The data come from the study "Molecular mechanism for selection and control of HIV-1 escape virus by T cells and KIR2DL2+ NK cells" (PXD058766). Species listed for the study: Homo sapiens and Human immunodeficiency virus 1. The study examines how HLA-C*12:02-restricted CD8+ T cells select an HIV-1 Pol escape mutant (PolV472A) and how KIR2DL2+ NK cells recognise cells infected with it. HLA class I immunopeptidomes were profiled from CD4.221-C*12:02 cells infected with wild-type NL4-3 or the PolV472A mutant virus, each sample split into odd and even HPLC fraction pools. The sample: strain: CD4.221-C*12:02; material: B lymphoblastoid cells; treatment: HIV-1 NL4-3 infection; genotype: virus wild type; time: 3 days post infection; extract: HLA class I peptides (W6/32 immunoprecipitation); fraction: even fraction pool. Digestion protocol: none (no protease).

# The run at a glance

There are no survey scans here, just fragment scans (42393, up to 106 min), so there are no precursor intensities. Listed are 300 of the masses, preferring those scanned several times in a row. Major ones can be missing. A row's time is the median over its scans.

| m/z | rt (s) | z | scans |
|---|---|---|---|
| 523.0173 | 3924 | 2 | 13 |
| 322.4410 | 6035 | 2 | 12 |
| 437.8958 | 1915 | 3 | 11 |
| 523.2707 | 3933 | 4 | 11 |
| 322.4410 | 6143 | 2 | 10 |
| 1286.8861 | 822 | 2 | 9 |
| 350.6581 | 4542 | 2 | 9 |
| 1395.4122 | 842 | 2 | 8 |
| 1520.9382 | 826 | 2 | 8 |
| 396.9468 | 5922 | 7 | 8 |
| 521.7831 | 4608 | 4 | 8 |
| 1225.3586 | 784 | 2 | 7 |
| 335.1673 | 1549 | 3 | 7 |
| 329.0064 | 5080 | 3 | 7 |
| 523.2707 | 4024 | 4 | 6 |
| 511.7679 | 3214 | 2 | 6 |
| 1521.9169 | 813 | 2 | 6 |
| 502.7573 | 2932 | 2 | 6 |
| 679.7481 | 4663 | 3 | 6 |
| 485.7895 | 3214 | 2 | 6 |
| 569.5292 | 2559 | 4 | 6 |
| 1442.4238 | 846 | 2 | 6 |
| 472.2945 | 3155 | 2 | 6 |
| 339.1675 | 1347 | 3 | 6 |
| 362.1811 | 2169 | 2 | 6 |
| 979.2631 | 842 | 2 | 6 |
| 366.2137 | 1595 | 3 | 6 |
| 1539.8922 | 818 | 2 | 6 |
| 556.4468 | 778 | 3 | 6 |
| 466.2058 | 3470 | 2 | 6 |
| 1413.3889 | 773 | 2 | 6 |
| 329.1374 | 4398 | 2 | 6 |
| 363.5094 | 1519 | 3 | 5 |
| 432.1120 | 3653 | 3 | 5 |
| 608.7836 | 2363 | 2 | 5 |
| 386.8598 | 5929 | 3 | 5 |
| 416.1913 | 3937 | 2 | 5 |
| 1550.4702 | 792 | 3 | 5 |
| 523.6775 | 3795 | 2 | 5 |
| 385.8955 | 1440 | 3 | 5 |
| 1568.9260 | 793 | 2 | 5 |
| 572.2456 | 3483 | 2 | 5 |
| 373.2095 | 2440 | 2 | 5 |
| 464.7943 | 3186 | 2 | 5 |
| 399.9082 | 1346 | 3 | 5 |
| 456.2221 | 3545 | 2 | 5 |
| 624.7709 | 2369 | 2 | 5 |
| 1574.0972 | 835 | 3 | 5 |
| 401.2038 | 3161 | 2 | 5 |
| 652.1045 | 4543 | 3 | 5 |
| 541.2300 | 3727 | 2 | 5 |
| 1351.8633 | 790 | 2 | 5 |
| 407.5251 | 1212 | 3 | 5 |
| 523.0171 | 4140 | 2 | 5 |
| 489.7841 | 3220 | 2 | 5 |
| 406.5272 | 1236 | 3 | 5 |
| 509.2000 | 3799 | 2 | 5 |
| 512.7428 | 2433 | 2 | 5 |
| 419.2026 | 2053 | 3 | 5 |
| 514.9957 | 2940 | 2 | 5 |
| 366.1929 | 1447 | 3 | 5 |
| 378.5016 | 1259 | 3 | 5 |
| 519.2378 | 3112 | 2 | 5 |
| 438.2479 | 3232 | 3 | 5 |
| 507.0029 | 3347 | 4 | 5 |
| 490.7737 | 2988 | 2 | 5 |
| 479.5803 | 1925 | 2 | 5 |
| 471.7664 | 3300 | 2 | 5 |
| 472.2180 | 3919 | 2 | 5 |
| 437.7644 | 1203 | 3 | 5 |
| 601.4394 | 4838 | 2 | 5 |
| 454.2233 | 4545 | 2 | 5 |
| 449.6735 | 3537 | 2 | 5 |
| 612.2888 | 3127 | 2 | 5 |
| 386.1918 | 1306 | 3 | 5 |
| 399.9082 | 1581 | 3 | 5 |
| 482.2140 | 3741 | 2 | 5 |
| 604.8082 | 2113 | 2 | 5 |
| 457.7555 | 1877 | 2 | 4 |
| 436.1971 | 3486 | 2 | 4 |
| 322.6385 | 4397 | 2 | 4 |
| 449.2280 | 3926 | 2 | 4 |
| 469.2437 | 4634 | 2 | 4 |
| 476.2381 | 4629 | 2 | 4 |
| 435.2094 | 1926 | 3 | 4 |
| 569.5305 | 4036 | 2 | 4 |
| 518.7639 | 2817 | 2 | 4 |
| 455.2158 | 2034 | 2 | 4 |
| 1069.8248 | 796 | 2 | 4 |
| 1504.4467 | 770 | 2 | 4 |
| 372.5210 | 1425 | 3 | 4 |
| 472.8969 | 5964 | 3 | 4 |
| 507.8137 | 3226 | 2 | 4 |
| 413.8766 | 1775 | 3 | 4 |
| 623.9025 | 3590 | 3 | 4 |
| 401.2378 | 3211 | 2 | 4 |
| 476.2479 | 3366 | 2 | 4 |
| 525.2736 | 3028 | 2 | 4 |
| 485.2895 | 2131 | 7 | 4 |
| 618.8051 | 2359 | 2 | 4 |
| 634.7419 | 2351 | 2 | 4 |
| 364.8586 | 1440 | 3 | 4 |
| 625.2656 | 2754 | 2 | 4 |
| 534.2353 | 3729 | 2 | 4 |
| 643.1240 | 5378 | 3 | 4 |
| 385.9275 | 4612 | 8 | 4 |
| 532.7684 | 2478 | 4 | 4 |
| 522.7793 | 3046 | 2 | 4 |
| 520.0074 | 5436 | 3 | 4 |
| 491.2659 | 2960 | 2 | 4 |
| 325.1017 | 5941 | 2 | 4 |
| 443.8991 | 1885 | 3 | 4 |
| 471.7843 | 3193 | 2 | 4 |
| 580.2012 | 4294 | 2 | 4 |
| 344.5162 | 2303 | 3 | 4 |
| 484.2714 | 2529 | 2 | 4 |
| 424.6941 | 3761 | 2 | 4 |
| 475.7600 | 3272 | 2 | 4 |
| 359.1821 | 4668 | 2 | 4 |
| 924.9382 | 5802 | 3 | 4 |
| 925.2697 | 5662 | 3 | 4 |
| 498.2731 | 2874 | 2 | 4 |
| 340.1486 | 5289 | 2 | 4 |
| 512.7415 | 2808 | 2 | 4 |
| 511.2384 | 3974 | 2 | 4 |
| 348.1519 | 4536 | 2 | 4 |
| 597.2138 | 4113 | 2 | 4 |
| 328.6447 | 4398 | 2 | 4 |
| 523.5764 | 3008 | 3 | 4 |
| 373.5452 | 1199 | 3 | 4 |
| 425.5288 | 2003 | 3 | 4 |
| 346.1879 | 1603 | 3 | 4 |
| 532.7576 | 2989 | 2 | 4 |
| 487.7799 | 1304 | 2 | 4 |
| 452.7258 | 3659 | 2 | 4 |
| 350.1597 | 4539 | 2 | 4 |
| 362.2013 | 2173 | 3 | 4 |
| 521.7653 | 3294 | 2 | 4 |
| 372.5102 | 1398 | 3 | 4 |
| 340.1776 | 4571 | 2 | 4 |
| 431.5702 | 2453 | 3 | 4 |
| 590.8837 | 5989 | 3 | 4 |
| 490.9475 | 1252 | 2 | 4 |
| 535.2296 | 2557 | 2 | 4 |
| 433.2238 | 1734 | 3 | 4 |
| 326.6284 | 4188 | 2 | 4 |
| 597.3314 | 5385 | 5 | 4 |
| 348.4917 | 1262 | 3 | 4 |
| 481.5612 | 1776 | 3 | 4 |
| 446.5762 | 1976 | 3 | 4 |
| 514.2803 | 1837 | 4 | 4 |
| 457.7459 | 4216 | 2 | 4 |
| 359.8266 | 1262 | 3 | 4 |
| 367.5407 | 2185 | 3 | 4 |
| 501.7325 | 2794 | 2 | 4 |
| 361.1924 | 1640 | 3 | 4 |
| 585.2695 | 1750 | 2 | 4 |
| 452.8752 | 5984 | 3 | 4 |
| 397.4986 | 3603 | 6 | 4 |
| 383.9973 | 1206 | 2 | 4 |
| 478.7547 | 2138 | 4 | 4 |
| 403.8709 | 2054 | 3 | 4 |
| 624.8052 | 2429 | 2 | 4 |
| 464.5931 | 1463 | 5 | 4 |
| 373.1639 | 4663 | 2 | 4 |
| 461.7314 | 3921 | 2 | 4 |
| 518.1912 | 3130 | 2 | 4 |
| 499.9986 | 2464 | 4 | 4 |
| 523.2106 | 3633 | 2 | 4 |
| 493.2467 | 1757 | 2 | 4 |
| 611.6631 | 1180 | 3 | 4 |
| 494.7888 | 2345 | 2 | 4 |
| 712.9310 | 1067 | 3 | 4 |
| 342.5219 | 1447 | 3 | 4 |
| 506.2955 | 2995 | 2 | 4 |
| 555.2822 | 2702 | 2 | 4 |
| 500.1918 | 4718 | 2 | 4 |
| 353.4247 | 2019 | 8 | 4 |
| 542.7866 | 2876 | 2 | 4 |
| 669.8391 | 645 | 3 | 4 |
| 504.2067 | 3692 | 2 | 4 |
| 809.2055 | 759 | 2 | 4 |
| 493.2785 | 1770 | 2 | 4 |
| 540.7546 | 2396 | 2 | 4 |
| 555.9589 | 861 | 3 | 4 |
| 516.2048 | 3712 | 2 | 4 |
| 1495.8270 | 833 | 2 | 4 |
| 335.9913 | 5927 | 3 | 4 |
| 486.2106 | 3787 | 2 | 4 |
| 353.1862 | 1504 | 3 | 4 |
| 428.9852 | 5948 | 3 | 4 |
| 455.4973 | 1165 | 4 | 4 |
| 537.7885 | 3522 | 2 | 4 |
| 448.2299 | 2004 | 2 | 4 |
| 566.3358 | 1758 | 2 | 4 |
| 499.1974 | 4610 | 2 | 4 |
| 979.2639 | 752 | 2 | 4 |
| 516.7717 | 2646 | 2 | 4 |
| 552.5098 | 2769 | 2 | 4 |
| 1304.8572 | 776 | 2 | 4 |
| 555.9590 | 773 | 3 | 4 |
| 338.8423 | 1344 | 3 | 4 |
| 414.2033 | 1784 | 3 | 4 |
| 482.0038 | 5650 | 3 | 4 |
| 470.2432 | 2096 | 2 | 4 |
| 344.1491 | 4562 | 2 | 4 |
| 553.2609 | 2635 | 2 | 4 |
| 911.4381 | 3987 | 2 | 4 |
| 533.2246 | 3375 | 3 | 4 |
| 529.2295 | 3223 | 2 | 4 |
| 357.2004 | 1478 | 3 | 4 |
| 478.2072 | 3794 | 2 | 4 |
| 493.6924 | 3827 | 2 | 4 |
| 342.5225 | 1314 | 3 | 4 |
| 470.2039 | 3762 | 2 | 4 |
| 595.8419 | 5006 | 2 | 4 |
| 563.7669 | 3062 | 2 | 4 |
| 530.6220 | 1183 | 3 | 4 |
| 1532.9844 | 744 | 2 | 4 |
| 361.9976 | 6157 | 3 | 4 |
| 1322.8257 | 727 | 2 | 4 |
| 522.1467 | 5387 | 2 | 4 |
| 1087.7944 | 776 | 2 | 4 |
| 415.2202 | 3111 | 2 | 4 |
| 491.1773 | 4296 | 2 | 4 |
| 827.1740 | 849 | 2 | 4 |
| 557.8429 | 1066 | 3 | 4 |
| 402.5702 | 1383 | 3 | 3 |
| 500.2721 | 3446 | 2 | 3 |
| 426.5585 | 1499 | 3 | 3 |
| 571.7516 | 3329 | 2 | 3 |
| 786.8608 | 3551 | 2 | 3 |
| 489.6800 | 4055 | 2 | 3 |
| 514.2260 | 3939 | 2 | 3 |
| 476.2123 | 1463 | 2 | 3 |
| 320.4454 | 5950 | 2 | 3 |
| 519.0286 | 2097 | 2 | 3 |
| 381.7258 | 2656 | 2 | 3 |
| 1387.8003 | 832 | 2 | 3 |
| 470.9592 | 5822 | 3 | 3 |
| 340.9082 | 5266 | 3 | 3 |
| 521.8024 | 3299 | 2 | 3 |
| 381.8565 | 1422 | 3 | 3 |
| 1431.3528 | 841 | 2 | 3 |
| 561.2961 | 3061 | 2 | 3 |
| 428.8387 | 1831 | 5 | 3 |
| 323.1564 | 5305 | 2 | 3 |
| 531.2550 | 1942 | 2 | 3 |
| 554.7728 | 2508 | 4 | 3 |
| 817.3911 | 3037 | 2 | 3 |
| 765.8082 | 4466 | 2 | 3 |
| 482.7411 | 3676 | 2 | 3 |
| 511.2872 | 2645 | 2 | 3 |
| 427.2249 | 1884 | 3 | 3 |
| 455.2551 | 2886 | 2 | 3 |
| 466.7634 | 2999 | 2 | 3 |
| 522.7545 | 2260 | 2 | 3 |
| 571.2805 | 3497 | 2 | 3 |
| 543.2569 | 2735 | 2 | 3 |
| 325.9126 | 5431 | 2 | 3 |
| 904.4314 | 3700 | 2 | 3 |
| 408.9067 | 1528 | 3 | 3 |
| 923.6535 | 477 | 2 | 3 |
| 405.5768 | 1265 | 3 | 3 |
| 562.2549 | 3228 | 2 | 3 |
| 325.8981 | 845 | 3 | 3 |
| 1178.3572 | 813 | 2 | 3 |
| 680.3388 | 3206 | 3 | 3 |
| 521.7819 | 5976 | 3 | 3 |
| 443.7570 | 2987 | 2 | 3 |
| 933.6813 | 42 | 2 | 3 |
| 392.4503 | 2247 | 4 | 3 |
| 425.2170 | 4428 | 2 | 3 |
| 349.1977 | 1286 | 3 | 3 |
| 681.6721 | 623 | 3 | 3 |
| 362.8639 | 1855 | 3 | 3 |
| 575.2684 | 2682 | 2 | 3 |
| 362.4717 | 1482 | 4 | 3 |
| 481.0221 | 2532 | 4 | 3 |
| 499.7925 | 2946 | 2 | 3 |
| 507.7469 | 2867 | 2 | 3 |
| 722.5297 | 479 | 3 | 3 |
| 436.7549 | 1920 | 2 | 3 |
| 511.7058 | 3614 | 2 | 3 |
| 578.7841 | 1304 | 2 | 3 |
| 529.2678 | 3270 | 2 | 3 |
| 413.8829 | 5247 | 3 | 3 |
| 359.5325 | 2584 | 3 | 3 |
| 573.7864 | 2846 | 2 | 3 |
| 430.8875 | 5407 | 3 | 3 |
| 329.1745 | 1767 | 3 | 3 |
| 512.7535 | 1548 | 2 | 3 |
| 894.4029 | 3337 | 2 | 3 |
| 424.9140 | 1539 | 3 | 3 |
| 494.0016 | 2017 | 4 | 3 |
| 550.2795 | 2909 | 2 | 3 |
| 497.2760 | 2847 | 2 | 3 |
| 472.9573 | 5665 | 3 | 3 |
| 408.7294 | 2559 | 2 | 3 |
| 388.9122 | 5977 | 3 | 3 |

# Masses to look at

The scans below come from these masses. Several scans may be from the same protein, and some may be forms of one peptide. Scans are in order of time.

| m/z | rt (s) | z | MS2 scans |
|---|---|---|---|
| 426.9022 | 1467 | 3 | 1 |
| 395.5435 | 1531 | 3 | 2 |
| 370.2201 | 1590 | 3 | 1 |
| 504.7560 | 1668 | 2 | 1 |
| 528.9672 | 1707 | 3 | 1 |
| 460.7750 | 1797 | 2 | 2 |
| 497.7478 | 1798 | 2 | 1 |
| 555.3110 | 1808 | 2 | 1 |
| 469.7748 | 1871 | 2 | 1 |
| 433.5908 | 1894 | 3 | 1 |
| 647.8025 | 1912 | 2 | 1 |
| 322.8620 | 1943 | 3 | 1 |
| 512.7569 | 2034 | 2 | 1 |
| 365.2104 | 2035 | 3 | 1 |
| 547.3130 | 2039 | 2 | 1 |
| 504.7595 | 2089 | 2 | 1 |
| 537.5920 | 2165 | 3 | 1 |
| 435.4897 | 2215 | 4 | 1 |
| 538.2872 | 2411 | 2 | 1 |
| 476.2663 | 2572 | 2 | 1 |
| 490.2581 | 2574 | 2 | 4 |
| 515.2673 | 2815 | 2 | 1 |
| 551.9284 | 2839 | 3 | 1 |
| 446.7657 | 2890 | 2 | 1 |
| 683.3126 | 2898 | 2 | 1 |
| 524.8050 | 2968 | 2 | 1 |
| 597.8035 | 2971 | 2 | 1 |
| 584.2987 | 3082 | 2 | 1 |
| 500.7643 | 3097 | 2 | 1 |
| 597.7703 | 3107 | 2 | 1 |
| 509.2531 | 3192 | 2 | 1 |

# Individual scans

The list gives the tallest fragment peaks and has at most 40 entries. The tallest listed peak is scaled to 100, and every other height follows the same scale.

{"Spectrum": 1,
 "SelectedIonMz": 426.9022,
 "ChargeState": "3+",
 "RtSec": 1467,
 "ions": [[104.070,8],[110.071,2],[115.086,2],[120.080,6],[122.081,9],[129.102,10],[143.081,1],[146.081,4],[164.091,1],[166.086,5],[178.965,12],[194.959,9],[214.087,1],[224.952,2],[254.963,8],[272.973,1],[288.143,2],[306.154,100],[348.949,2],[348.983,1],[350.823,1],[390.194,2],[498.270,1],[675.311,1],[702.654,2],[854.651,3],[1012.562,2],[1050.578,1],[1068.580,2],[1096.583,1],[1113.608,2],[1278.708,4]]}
Labelled peaks: immonium F = 120.08 | y1+ = 166.09 | b9-NH3++ = 498.27 | b9+ = 1012.56 | b10-NH3+ = 1096.58 | b10+ = 1113.61
Candidates:
#1 KAKSQNRQATF, probability 60%
#2 another sequence or form, probability 40%
From: MAX gene-associated protein (MGA, Q8IWI9), if the peptide is right

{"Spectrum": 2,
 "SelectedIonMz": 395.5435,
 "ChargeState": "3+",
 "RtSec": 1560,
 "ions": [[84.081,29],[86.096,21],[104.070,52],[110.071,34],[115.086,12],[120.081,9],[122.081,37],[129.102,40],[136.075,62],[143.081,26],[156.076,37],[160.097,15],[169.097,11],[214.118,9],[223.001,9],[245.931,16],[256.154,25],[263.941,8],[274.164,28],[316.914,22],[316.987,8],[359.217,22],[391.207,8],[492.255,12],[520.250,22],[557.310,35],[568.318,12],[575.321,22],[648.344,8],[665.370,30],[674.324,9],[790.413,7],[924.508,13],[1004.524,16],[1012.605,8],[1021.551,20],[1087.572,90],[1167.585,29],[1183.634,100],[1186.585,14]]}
Labelled peaks: immonium K-NH3 = 84.08 | immonium L/I = 86.10 | immonium H = 110.07 | immonium Y = 136.08 | y1+ = 156.08 | y4++ = 256.15 | b3+ = 391.21 | a4+ = 492.26 | b4+ = 520.25 | y5+ = 568.32 | y6-NH3+ = 648.34 | y6+ = 665.37 | b6+ = 674.32 | y9-NH3+ = 1004.52 | y9+ = 1021.55
Candidates:
#1 YAREPGKINH, probability 99%
From: tRNA (adenine(58)-N(1))-methyltransferase non-catalytic subunit TRM6 (TRMT6, Q9UJA5)

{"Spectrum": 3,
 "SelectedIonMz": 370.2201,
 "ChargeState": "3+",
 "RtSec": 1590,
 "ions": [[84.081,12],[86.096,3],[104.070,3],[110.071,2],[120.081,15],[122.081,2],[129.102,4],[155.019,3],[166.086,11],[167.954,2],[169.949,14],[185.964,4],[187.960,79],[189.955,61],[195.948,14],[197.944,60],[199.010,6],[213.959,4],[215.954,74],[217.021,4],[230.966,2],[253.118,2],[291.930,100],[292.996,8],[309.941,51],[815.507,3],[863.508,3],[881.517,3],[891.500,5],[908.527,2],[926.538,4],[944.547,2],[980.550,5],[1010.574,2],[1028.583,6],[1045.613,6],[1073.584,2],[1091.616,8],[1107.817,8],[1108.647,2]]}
Labelled peaks: immonium K-NH3 = 84.08 | immonium L/I = 86.10 | immonium F = 120.08 | y1+ = 166.09 | y2+ = 253.12 | b8-NH3+ = 926.54 | y8+ = 980.55 | parent+ = 1108.65
Candidates:
#1 KIRTKTQSF, probability 90%
From: Protein MAK16 homolog (MAK16, Q9BXY0)

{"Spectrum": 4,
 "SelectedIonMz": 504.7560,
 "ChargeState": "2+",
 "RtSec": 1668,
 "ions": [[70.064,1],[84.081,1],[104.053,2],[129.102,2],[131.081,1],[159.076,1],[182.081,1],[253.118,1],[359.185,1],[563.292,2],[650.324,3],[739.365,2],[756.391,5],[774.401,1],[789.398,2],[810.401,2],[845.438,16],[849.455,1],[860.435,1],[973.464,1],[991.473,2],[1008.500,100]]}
Labelled peaks: immonium P = 70.06 | immonium M = 104.05 | y1+ = 182.08 | y2+ = 253.12 | b3+ = 359.19 | y5+ = 563.29 | y6+ = 650.32 | b7-NH3+ = 739.37 | b7+ = 756.39 | y7-NH3+ = 789.40 | b8-NH3+ = 810.40 | y8-NH3+ = 860.44 | parent+ = 1008.50
Candidates:
#1 MARSPGRAY, probability 99%
From: Desmoglein-2 (DSG2, Q14126)

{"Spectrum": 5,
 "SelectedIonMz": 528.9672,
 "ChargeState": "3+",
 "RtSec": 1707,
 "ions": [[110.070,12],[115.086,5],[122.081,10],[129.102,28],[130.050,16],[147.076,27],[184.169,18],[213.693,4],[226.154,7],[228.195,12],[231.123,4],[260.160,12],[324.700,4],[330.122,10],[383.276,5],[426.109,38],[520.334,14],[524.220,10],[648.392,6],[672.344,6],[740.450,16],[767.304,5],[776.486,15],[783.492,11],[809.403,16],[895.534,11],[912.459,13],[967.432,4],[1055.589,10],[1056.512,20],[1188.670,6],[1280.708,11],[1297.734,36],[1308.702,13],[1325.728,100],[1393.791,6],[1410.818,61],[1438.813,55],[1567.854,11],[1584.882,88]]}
Labelled peaks: immonium H = 110.07 | y1-NH3+ = 130.05 | y1+ = 147.08 | y2+ = 260.16 | b5++ = 324.70 | b3+ = 383.28 | b4+ = 520.33 | b5+ = 648.39 | y5+ = 672.34 | b6+ = 776.49 | y6+ = 809.40 | b7-H2O+ = 895.53 | b9+ = 1188.67 | a10+ = 1297.73 | b10-NH3+ = 1308.70 | b10+ = 1325.73 | a11+ = 1410.82 | b11+ = 1438.81 | parent+ = 1584.88
Candidates:
#1 RLIHQKHFQHIQ, probability 99%
From: Chitobiosyldiphosphodolichol beta-mannosyltransferase (ALG1, Q9BT22) (or a close relative)

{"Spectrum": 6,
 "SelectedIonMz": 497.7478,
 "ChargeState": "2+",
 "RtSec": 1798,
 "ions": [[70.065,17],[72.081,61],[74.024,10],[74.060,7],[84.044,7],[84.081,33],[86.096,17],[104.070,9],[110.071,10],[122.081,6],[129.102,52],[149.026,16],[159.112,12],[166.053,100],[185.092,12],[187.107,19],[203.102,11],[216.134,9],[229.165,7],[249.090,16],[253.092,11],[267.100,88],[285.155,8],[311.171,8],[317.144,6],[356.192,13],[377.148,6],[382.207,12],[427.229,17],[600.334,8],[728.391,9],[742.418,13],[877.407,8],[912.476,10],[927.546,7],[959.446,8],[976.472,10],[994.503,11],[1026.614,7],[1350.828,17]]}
Labelled peaks: immonium V = 72.08 | immonium T = 74.06 | immonium Q-NH3 = 84.04 | immonium K-NH3 = 84.08 | immonium L/I = 86.10 | a2+ = 159.11 | y1+ = 166.05 | b2+ = 187.11 | y2-CH4SO+ = 203.10 | internal SK = 216.13 | y2-H2O+ = 249.09 | y2+ = 267.10 | y3-H2O+ = 377.15 | b6+ = 600.33 | b7+ = 728.39 | y8-H2O+ = 877.41
Candidates:
#1 VSKGDLQTM(+15.99), probability 95%
From: SUN domain-containing protein 1 (SUN1, O94901)

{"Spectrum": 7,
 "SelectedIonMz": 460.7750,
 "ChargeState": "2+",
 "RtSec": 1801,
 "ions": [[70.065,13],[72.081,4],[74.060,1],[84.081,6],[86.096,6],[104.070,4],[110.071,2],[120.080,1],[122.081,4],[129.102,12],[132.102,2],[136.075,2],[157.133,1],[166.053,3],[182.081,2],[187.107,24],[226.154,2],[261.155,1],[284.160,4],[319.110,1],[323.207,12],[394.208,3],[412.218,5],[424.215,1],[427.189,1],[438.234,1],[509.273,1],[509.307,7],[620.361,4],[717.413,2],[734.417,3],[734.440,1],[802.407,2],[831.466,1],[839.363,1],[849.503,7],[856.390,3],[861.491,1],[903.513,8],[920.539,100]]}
Labelled peaks: immonium P = 70.07 | immonium V = 72.08 | y2+ = 187.11 | y3+ = 284.16 | y5+ = 438.23 | b6-NH3+ = 620.36 | b7-NH3+ = 717.41 | b7+ = 734.44 | parent+ = 920.54
Candidates:
#1 RARVPGPPA, probability 90%
From: Semaphorin-7A (SEMA7A, O75326)

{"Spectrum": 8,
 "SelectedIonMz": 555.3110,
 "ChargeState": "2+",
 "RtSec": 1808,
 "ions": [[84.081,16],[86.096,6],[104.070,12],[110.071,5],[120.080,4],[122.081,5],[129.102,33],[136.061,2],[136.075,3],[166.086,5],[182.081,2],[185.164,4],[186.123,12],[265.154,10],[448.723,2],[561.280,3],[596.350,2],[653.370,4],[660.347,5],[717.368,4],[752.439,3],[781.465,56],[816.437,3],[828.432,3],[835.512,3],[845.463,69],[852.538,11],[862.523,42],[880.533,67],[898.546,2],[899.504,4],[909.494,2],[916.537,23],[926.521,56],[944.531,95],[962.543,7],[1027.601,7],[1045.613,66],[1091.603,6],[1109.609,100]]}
Labelled peaks: immonium K-NH3 = 84.08 | immonium F = 120.08 | y1+ = 166.09 | y2+ = 265.15 | b4+ = 561.28 | b5-CH4SO+ = 596.35 | b6-CH4SO+ = 653.37 | b5+ = 660.35 | b6+ = 717.37 | b7-CH4SO+ = 781.47 | b7-NH3+ = 828.43 | b7+ = 845.46 | b8-CH4SO+ = 880.53 | a8+ = 916.54 | b8-H2O+ = 926.52 | b8+ = 944.53 | parent+ = 1109.61
Candidates:
#1 RM(+15.99)KEVGKVF, probability 99%
From: Cytosolic purine 5'-nucleotidase (NT5C2, P49902)

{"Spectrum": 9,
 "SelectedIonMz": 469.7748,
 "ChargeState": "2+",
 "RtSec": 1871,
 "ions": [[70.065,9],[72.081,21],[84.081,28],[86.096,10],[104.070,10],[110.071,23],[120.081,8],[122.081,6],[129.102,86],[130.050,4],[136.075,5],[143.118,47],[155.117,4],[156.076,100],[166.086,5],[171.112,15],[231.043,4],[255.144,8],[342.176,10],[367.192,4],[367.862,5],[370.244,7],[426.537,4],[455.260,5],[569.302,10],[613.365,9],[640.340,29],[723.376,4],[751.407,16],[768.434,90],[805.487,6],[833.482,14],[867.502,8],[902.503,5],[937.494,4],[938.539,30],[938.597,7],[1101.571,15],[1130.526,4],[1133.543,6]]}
Labelled peaks: immonium V = 72.08 | immonium K-NH3 = 84.08 | immonium L/I = 86.10 | immonium H = 110.07 | a2+ = 143.12 | y1+ = 156.08 | b2+ = 171.11 | y2+ = 255.14 | y3+ = 342.18 | b4+ = 370.24 | y4+ = 455.26 | y5+ = 569.30 | y6+ = 640.34 | y7-NH3+ = 751.41 | y7+ = 768.43 | y8+ = 867.50 | parent+ = 938.54
Candidates:
#1 AVKANISVH, probability 99%
From: General transcription factor 3C polypeptide 5 (GTF3C5, Q9Y5Q8)

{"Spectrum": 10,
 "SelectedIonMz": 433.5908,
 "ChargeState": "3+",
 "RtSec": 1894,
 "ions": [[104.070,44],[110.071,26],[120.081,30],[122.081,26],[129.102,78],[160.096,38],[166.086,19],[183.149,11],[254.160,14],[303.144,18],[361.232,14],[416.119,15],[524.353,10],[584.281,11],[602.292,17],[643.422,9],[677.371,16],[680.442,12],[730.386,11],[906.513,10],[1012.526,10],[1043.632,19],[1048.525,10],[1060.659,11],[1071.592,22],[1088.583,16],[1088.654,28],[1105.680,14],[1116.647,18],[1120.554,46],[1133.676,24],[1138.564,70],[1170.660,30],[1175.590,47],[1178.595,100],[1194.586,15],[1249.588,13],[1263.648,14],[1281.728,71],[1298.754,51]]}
Labelled peaks: immonium H = 110.07 | immonium F = 120.08 | y1+ = 166.09 | y2+ = 303.14 | y5-H2O+ = 584.28 | y5+ = 602.29 | b6-NH3+ = 680.44 | y6+ = 730.39 | y9+ = 1071.59 | a10+ = 1105.68 | b10-NH3+ = 1116.65 | b10+ = 1133.68 | y10+ = 1170.66 | parent+ = 1298.75
Candidates:
#1 KVKNVKEGIHF, probability 99%
From: Desmoglein-2 (DSG2, Q14126)

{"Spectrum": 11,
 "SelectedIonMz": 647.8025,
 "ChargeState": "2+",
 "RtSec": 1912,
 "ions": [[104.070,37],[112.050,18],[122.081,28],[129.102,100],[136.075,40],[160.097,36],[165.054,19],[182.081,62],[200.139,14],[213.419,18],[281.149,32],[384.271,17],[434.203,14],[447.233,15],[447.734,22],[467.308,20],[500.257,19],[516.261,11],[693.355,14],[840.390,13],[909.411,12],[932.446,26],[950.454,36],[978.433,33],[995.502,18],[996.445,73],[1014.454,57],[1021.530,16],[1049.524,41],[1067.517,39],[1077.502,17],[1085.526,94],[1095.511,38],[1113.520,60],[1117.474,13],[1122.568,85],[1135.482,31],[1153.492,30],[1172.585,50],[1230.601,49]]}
Labelled peaks: immonium Y = 136.08 | y1+ = 182.08 | b2+ = 200.14 | y2+ = 281.15 | b6+ = 693.36 | b7+ = 840.39 | b8-H2O+ = 909.41 | b9-CH4SO+ = 950.45 | b9-H2O+ = 996.45 | b9+ = 1014.45 | b10-CH4SO+ = 1049.52 | a10+ = 1085.53 | b10-H2O+ = 1095.51 | b10+ = 1113.52
Candidates:
#1 KAKYSDM(+15.99)SSVY, probability 99%
From: BMP-2-inducible protein kinase (BMP2K, Q9NSY1)

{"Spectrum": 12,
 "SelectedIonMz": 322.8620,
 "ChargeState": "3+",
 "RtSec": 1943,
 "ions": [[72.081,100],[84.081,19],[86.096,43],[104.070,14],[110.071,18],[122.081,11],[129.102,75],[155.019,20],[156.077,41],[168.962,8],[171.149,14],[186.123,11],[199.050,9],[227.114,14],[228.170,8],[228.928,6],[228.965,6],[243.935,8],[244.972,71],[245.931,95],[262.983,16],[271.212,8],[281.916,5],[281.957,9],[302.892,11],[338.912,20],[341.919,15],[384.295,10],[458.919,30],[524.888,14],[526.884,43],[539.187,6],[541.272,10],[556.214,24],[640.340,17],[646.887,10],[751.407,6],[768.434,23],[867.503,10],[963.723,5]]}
Labelled peaks: immonium V = 72.08 | immonium K-NH3 = 84.08 | immonium L/I = 86.10 | immonium H = 110.07 | y1+ = 156.08 | a2+ = 171.15 | y2+ = 227.11 | y5+ = 541.27 | y6+ = 640.34 | y7-NH3+ = 751.41 | y7+ = 768.43 | y8+ = 867.50
Candidates:
#1 VVKVSNIAH, probability 99%
From: PWWP domain-containing protein 2A (PWWP2A, Q96N64)

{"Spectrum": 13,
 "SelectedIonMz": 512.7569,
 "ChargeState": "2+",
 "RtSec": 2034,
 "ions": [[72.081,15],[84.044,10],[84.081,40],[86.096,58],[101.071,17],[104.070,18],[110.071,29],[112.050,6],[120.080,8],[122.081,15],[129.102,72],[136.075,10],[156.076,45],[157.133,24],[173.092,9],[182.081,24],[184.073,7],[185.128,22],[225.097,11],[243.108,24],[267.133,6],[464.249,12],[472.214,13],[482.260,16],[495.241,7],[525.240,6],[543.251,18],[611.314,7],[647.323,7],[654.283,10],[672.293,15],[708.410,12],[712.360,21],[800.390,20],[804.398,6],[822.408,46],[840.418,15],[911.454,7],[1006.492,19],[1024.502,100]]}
Labelled peaks: a1+ = 84.04 | immonium K-NH3 = 84.08 | immonium L/I = 86.10 | immonium Q = 101.07 | immonium H = 110.07 | y1+ = 156.08 | y2-H2O+ = 225.10 | y2+ = 243.11 | b4-H2O+ = 464.25 | y4+ = 472.21 | b4+ = 482.26 | y5-H2O+ = 525.24 | y5+ = 543.25 | y6-H2O+ = 654.28 | y6+ = 672.29 | y7+ = 800.39 | parent+ = 1024.50
Candidates:
#1 (-17.03)-QLKEATQSH, probability 99%
From: ATPase family AAA domain-containing protein 5 (ATAD5, Q96QE3)

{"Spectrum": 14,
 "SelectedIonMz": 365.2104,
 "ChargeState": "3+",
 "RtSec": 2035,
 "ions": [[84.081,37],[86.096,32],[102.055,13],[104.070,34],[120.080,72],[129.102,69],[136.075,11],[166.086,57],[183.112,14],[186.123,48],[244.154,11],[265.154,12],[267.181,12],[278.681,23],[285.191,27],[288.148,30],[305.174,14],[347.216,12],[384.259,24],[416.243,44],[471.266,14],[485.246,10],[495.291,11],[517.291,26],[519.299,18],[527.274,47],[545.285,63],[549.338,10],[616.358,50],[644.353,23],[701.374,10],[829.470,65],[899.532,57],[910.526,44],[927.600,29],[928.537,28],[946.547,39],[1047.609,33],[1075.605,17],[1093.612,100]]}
Compared with scan 8, this peptide measures about 16.00 Da lighter. Shared peaks include that scan's y1+ and y2+. Moved by the same mass: that scan's b4+ to 545.29, b5+ to 644.35, b6+ to 701.37, b7+ to 829.47, b8+ to 928.54.
Labelled peaks: immonium K-NH3 = 84.08 | immonium E = 102.06 | immonium F = 120.08 | y1+ = 166.09 | y2+ = 265.15 | internal VGK = 285.19 | b2+ = 288.15 | internal VGKV = 384.26 | b3+ = 416.24 | a4+ = 517.29 | b4-H2O+ = 527.27 | b4+ = 545.29 | y5+ = 549.34 | a5+ = 616.36 | b5+ = 644.35 | b6+ = 701.37 | b7+ = 829.47 | b8-H2O+ = 910.53 | b8+ = 928.54 | parent+ = 1093.61
Candidates:
#1 RMKEVGKVF, probability 99%
From: Cytosolic purine 5'-nucleotidase (NT5C2, P49902)

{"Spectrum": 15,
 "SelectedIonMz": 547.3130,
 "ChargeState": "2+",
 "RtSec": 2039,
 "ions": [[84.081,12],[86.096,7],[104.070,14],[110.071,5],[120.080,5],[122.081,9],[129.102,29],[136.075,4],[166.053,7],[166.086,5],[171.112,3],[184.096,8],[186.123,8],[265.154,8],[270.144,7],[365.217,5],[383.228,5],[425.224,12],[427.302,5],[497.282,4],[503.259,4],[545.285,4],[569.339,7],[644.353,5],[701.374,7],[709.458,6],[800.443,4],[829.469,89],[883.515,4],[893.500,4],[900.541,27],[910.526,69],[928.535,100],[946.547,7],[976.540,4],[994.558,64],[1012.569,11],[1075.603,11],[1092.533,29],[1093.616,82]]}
The same neutral mass as scan 14, at another charge and at about the same time. The peaks in common include scan 14's b4+, b5+, b6+, b7+, b8+, y1+ and y2+.
Labelled peaks: immonium K-NH3 = 84.08 | immonium F = 120.08 | y1+ = 166.09 | internal GK = 186.12 | y2+ = 265.15 | b4+ = 545.29 | b5+ = 644.35 | b6+ = 701.37 | b7+ = 829.47 | a8+ = 900.54 | b8-H2O+ = 910.53 | b8+ = 928.54 | parent+ = 1093.62
Candidates:
#1 RMKEVGKVF, probability 99%
From: Cytosolic purine 5'-nucleotidase (NT5C2, P49902)

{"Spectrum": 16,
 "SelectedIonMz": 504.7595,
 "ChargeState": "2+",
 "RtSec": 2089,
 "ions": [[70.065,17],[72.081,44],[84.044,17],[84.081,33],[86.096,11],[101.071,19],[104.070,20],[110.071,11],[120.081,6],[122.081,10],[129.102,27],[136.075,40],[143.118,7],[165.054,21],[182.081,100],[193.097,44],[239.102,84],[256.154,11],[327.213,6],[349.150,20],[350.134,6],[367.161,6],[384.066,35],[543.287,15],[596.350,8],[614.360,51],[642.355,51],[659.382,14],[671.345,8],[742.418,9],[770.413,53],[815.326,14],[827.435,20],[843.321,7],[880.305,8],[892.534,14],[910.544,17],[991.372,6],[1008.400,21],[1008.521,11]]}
Labelled peaks: immonium V = 72.08 | immonium E-H2O = 84.04 | immonium Q = 101.07 | immonium Y = 136.08 | a2+ = 143.12 | y1+ = 182.08 | y2+ = 239.10 | b3+ = 327.21 | y3-H2O+ = 349.15 | y3-NH3+ = 350.13 | y3+ = 367.16 | b5+ = 543.29 | a6+ = 614.36 | b6+ = 642.36 | a7+ = 742.42 | b7+ = 770.41 | b8+ = 827.44
Candidates:
#1 VARESVQGY, probability 99%
From: Ubiquitin carboxyl-terminal hydrolase 10 (USP10, Q14694)

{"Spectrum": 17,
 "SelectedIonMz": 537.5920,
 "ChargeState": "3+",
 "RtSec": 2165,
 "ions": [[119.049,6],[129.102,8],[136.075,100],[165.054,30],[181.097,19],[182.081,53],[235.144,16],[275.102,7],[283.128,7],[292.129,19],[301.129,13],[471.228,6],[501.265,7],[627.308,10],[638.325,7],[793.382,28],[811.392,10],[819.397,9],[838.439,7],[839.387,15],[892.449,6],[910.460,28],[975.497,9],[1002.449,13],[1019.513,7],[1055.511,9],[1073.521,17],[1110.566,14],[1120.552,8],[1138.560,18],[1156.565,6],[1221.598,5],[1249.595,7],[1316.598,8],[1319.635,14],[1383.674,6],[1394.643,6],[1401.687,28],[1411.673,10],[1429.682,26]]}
Labelled peaks: immonium Y = 136.08 | y1+ = 182.08 | b2-NH3+ = 275.10 | b2+ = 292.13 | internal YH = 301.13 | y7+ = 819.40 | y9+ = 1019.51 | y10-H2O+ = 1138.56 | y10+ = 1156.57 | b11+ = 1316.60 | y11+ = 1319.64 | a12+ = 1401.69 | b12-H2O+ = 1411.67 | b12+ = 1429.68
Candidates:
#1 YQYHTVHKDSGLY, probability 99%
From: Sodium-dependent phosphate transporter 1 (SLC20A1, Q8WUM9)

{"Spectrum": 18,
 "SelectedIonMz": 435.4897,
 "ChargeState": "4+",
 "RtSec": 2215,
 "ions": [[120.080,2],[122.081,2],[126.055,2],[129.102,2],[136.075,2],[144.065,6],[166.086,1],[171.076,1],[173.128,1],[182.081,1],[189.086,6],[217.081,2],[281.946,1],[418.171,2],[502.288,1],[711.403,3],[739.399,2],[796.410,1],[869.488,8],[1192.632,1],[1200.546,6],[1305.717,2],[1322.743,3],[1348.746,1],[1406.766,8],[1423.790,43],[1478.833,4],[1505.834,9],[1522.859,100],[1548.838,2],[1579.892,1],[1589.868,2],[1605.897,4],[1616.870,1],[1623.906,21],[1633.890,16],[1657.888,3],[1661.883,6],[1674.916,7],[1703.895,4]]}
Labelled peaks: immonium F = 120.08 | a2+ = 189.09 | b2+ = 217.08 | y6+ = 796.41 | y9-NH3+ = 1192.63 | y10-NH3+ = 1305.72 | y10+ = 1322.74 | y11-NH3+ = 1406.77 | y11+ = 1423.79 | y12-NH3+ = 1505.83 | y12+ = 1522.86 | y13-H2O+ = 1605.90 | y13+ = 1623.91
Candidates:
#1 DTVTIRTRKFMTNR, probability 90%
From: Small ribosomal subunit protein eS24 (RPS24, P62847)

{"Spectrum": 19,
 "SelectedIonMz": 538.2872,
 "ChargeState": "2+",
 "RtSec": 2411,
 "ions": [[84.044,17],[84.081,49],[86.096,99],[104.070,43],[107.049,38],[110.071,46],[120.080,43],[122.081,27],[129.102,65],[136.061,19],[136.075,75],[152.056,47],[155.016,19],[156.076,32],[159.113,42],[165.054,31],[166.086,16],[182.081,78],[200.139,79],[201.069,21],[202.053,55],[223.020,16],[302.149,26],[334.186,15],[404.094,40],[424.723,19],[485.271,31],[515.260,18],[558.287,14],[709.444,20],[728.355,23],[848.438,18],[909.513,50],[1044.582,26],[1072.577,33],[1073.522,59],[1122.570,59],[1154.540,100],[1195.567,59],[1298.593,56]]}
Labelled peaks: immonium L/I = 86.10 | immonium H = 110.07 | immonium Y = 136.08 | y1+ = 182.08 | a2+ = 200.14 | internal PVH = 334.19 | y7++ = 424.72 | y4+ = 515.26 | y7+ = 848.44
Candidates:
#1 NIPVHPHVY, probability 90%
From: Ubiquitin-conjugating enzyme E2 W (UBE2W, Q96B02)

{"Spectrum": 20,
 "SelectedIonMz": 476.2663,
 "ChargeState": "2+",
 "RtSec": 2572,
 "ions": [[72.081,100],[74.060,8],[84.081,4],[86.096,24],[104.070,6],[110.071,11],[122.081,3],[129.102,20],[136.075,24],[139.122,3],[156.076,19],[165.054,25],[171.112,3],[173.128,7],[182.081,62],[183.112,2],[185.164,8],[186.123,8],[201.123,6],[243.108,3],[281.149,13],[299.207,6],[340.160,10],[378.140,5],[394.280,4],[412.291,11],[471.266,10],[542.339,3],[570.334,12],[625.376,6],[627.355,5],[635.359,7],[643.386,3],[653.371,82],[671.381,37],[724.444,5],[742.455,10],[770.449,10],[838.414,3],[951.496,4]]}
Labelled peaks: immonium V = 72.08 | immonium T = 74.06 | immonium Y = 136.08 | internal AV = 171.11 | internal VT-CO = 173.13 | y1+ = 182.08 | internal VT-H2O = 183.11 | internal VT = 201.12 | y2+ = 281.15 | b5+ = 471.27 | a6+ = 542.34 | b6+ = 570.33 | a7+ = 643.39 | b7-H2O+ = 653.37 | b7+ = 671.38 | a8+ = 742.46 | b8+ = 770.45
Candidates:
#1 RAVGSVTVY, probability 99%
From: Nuclear pore membrane glycoprotein 210 (NUP210, Q8TEM1)

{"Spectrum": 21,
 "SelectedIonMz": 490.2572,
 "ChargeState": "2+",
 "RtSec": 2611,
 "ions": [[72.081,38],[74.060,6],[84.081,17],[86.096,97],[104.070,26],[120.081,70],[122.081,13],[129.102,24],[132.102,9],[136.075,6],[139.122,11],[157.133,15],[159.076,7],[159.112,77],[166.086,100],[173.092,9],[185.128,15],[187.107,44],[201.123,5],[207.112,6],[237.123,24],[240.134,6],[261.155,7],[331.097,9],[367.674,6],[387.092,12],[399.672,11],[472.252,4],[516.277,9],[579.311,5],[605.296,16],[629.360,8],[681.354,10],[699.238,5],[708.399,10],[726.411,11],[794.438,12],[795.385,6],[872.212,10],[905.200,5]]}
Labelled peaks: immonium V = 72.08 | immonium K-NH3 = 84.08 | immonium L/I = 86.10 | immonium F = 120.08 | a2+ = 157.13 | internal AS = 159.08 | y1+ = 166.09 | b2+ = 185.13 | y5+ = 579.31 | y7+ = 795.39
Candidates:
#1 IASEGVEKF, probability 85%
#2 another sequence or form, probability 15%
From: Signal recognition particle subunit SRP54 (SRP54, P61011)

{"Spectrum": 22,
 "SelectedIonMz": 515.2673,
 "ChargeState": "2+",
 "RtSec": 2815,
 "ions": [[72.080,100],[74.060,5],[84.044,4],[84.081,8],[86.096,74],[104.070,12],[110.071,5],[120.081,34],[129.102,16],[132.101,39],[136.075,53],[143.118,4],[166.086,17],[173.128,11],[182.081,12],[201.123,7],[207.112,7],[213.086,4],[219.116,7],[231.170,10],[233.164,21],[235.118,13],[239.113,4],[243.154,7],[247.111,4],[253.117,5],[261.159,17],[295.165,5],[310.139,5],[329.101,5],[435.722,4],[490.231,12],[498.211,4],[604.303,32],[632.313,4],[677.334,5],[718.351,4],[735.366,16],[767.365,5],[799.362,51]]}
Labelled peaks: immonium V = 72.08 | immonium K-NH3 = 84.08 | immonium L/I = 86.10 | y1+ = 132.10 | internal DP = 213.09 | a2+ = 219.12 | y2+ = 231.17 | b2+ = 247.11 | internal DPP = 310.14 | b4+ = 490.23 | b7-CH4SO+ = 735.37 | b7+ = 799.36
Candidates:
#1 M(+15.99)VKDPPDVL, probability 98%
From: Zinc finger RNA-binding protein (ZFR, Q96KR1)

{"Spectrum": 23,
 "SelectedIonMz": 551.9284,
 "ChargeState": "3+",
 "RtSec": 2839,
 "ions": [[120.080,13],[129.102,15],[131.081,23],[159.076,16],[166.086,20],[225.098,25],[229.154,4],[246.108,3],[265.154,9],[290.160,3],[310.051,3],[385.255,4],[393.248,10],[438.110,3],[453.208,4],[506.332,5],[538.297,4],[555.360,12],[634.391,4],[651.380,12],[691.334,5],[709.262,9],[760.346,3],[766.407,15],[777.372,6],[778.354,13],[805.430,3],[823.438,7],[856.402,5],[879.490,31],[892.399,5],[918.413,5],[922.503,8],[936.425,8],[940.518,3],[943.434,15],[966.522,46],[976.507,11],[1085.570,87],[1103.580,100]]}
Labelled peaks: none made
Candidates: no reliable match

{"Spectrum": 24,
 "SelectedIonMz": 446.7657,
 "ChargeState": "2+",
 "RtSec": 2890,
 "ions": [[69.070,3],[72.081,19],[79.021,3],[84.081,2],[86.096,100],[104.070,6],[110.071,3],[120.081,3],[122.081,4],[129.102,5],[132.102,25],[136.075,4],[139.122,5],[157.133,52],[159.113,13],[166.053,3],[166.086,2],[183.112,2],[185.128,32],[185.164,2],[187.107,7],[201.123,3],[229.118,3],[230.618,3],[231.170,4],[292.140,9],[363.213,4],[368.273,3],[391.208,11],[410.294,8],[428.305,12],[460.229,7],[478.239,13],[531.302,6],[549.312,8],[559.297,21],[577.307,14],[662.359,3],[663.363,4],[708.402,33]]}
Labelled peaks: immonium V = 72.08 | immonium L/I = 86.10 | immonium H = 110.07 | y1+ = 132.10 | a2+ = 157.13 | internal VS-CO = 159.11 | b2+ = 185.13 | internal VS = 187.11 | y2+ = 231.17 | internal PGH = 292.14 | internal PGHV = 391.21 | internal PGHVS = 478.24 | internal PGHVSV = 577.31 | b7+ = 662.36 | y7+ = 708.40
Candidates:
#1 IAPGHVSVI, probability 25%
#2 LASYARVL, probability 25%
#3 LARAYSIV, probability 5%
#4 another sequence or form, probability 45%
More than one peptide fits the precursor and some of the fragments.
From: TRAF-type zinc finger domain-containing protein 1 (TRAFD1, O14545), if the peptide is right

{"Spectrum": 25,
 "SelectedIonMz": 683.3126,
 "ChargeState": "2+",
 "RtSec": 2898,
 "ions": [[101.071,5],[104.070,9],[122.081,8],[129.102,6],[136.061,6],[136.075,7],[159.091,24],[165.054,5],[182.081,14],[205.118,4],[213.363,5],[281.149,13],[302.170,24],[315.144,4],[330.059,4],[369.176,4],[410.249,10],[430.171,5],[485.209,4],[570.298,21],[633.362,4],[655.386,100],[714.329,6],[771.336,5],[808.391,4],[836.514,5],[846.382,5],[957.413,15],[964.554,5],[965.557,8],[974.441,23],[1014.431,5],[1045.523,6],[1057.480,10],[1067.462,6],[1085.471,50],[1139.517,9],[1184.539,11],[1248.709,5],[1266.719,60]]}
Labelled peaks: a2+ = 101.07 | immonium Y = 136.08 | immonium W = 159.09 | y1+ = 182.08 | y2+ = 281.15 | b3+ = 315.14 | b4+ = 430.17 | b6+ = 714.33 | y7+ = 808.39 | b9+ = 957.41 | a10+ = 1057.48 | b10-H2O+ = 1067.46 | b10+ = 1085.47 | b11+ = 1184.54
Candidates:
#1 AGWDQREGGQVY, probability 99%
From: Proteasome subunit beta type-9 (PSMB9, P28065)

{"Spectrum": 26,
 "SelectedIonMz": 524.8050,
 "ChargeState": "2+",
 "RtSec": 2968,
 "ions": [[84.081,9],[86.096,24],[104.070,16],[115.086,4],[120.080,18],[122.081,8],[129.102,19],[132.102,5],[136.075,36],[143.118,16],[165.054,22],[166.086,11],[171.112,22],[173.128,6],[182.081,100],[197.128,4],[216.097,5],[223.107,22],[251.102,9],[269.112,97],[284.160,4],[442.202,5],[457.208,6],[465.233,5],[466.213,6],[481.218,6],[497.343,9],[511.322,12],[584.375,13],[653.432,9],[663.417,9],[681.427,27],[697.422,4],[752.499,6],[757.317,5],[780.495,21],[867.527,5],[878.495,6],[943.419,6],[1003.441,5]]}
Labelled peaks: immonium K-NH3 = 84.08 | immonium Y = 136.08 | a2+ = 143.12 | b2+ = 171.11 | y1+ = 182.08 | internal PV = 197.13 | y2-H2O+ = 251.10 | y2+ = 269.11 | internal VSP = 284.16 | y4+ = 465.23 | b5+ = 497.34 | b6+ = 584.38 | a7+ = 653.43 | b7-H2O+ = 663.42 | b7+ = 681.43 | a8+ = 752.50 | b8+ = 780.50 | b9+ = 867.53 | y8+ = 878.50
Candidates:
#1 VAVKVSPVSY, probability 99%
From: Nuclear pore membrane glycoprotein 210 (NUP210, Q8TEM1)

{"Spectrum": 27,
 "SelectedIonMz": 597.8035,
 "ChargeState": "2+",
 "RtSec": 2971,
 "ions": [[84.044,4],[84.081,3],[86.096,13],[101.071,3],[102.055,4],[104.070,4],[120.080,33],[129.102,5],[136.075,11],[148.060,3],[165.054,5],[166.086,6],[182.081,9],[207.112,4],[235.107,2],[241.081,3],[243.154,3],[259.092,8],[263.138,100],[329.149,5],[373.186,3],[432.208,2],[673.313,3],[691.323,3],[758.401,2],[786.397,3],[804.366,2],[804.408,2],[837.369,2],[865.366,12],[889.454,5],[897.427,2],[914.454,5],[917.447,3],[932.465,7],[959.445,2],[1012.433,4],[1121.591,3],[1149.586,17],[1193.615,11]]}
Labelled peaks: immonium E-H2O = 84.04 | immonium K-NH3 = 84.08 | immonium L/I = 86.10 | immonium Q = 101.07 | immonium E = 102.06 | immonium F = 120.08 | y1+ = 166.09 | y2+ = 263.14 | y3-H2O+ = 373.19 | b4+ = 432.21 | b7-H2O+ = 673.31 | b7+ = 691.32 | b8-H2O+ = 786.40 | b8+ = 804.41 | b9-H2O+ = 914.45 | b9+ = 932.47
Candidates:
#1 SSKESATLQPF, probability 99%
From: Ubiquitin carboxyl-terminal hydrolase 10 (USP10, Q14694)

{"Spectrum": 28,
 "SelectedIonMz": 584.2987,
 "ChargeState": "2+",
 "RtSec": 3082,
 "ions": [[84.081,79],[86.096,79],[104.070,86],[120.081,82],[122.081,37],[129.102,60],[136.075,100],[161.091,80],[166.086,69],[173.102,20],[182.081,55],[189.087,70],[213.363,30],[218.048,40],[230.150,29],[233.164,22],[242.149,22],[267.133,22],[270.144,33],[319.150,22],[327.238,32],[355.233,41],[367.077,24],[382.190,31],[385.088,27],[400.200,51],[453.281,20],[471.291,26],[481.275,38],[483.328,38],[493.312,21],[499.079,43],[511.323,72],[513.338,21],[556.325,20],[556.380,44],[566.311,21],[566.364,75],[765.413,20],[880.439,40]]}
Labelled peaks: immonium K-NH3 = 84.08 | immonium L/I = 86.10 | immonium Y = 136.08 | a2+ = 161.09 | y1+ = 182.08 | b2+ = 189.09 | b3-H2O+ = 270.14 | y6+ = 765.41 | y7+ = 880.44
Candidates:
#1 STVDQVKDLY, probability 45%
#2 TSVDVKLENY, probability 40%
#3 another sequence or form, probability 15%
More than one peptide fits the precursor and some of the fragments.

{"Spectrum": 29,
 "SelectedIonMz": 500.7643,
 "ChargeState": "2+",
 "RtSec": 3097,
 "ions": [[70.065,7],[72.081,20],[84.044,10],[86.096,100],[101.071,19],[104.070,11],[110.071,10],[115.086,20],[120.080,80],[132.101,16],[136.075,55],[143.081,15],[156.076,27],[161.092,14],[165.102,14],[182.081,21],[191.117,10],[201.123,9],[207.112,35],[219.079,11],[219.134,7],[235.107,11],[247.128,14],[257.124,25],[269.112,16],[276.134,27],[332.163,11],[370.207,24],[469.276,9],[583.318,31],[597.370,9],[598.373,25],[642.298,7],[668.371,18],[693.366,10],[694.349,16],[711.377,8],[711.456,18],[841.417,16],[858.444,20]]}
Labelled peaks: immonium V = 72.08 | immonium Q-NH3 = 84.04 | immonium L/I = 86.10 | immonium Q = 101.07 | immonium H = 110.07 | a2+ = 115.09 | immonium F = 120.08 | b2+ = 143.08 | y1+ = 156.08 | y2+ = 257.12 | internal FQ = 276.13 | y3+ = 370.21 | y4+ = 469.28 | y5+ = 583.32 | y6-H2O+ = 693.37 | y6-NH3+ = 694.35 | y6+ = 711.38 | y7-NH3+ = 841.42 | y7+ = 858.44
Candidates:
#1 AAFQNVLTH, probability 99%
From: Outer mitochondrial transmembrane helix translocase (ATAD1, Q8NBU5)

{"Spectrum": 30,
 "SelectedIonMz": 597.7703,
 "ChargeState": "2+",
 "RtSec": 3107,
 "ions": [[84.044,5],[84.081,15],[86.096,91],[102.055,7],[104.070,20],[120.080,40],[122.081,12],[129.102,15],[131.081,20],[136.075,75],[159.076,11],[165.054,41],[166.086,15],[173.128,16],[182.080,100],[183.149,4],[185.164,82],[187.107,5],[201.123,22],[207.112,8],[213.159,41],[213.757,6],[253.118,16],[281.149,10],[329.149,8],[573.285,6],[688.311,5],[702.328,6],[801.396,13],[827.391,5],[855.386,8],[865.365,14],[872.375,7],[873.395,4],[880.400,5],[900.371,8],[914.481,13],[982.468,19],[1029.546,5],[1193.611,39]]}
Labelled peaks: none made
Candidates: unassigned

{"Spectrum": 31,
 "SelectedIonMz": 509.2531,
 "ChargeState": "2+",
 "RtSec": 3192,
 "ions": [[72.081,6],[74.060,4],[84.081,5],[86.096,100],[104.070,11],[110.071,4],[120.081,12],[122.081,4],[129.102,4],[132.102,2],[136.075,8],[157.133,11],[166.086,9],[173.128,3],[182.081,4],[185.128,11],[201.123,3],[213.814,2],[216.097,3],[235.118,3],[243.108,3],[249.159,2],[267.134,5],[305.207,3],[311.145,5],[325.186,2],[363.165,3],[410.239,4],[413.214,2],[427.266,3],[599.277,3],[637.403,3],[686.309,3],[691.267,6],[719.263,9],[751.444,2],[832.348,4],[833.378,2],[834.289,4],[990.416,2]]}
Labelled peaks: immonium L/I = 86.10 | immonium H = 110.07 | immonium F = 120.08 | a2+ = 157.13 | internal SI-CO = 173.13 | b2+ = 185.13 | internal SI = 201.12 | y2+ = 243.11 | y5+ = 599.28 | y6+ = 686.31 | y7+ = 833.38
Candidates:
#1 IAFSIENSH, probability 98%
From: Protein aurora borealis (BORA, Q6PGQ7)

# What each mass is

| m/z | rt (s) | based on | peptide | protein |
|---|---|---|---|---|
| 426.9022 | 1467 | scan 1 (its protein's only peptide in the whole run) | KAKSQNRQATF (uncertain) | MGA, if the peptide is right (rests on one peptide) |
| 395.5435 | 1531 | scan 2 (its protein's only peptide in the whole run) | YAREPGKINH | TRMT6 (rests on one peptide) |
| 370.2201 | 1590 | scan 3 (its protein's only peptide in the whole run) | KIRTKTQSF | MAK16 (rests on one peptide) |
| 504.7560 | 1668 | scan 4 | MARSPGRAY | DSG2 |
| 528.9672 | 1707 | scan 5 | RLIHQKHFQHIQ | ALG1 (or a close relative) |
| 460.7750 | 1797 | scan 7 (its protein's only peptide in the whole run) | RARVPGPPA | SEMA7A (rests on one peptide) |
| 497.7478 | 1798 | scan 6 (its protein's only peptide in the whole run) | VSKGDLQTM(+15.99) | SUN1 (rests on one peptide) |
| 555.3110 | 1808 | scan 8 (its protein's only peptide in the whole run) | RM(+15.99)KEVGKVF | NT5C2 (rests on one peptide) |
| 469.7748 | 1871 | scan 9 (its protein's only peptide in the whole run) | AVKANISVH | GTF3C5 (rests on one peptide) |
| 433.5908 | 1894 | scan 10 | KVKNVKEGIHF | DSG2 |
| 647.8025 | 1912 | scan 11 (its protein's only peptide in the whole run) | KAKYSDM(+15.99)SSVY | BMP2K (rests on one peptide) |
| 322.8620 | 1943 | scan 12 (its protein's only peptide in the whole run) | VVKVSNIAH | PWWP2A (rests on one peptide) |
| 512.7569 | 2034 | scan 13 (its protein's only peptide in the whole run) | (-17.03)-QLKEATQSH | ATAD5 (rests on one peptide) |
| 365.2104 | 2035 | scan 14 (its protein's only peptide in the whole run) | RMKEVGKVF | NT5C2 (rests on one peptide) |
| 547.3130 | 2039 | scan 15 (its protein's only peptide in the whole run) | RMKEVGKVF | NT5C2 (rests on one peptide) |
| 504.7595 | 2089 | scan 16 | VARESVQGY | USP10 |
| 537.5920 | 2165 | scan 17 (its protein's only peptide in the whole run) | YQYHTVHKDSGLY | SLC20A1 (rests on one peptide) |
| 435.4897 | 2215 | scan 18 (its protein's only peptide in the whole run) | DTVTIRTRKFMTNR | RPS24 (rests on one peptide) |
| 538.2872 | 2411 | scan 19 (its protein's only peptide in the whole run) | NIPVHPHVY | UBE2W (rests on one peptide) |
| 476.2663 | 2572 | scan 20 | RAVGSVTVY | NUP210 |
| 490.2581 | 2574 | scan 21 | IASEGVEKF | SRP54 |
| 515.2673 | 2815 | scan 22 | M(+15.99)VKDPPDVL | ZFR |
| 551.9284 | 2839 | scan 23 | unassigned | - |
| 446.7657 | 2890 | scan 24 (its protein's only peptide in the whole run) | IAPGHVSVI (only a guess) | TRAFD1, if the peptide is right (rests on one peptide) |
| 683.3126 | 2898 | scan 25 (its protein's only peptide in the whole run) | AGWDQREGGQVY | PSMB9 (rests on one peptide) |
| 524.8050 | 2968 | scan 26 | VAVKVSPVSY | NUP210 |
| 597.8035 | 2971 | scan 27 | SSKESATLQPF | USP10 |
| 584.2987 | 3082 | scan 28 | STVDQVKDLY (only a guess) | - |
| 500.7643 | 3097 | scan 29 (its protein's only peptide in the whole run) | AAFQNVLTH | ATAD1 (rests on one peptide) |
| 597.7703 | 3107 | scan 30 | unassigned | - |
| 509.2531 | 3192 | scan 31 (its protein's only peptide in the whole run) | IAFSIENSH | BORA (rests on one peptide) |

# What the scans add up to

- Scans 4 and 10: 2 peptides of Desmoglein-2 (DSG2, Q14126). These scans cover residues 1-9 and 378-388 of its 1118 residues.
- Scans 16 and 27: 2 peptides of Ubiquitin carboxyl-terminal hydrolase 10 (USP10, Q14694). These scans cover residues 618-628 and 651-659 of its 798 residues.
- Scans 20 and 26: 2 peptides of Nuclear pore membrane glycoprotein 210 (NUP210, Q8TEM1). These scans cover residues 1367-1376 and 1528-1536 of its 1887 residues.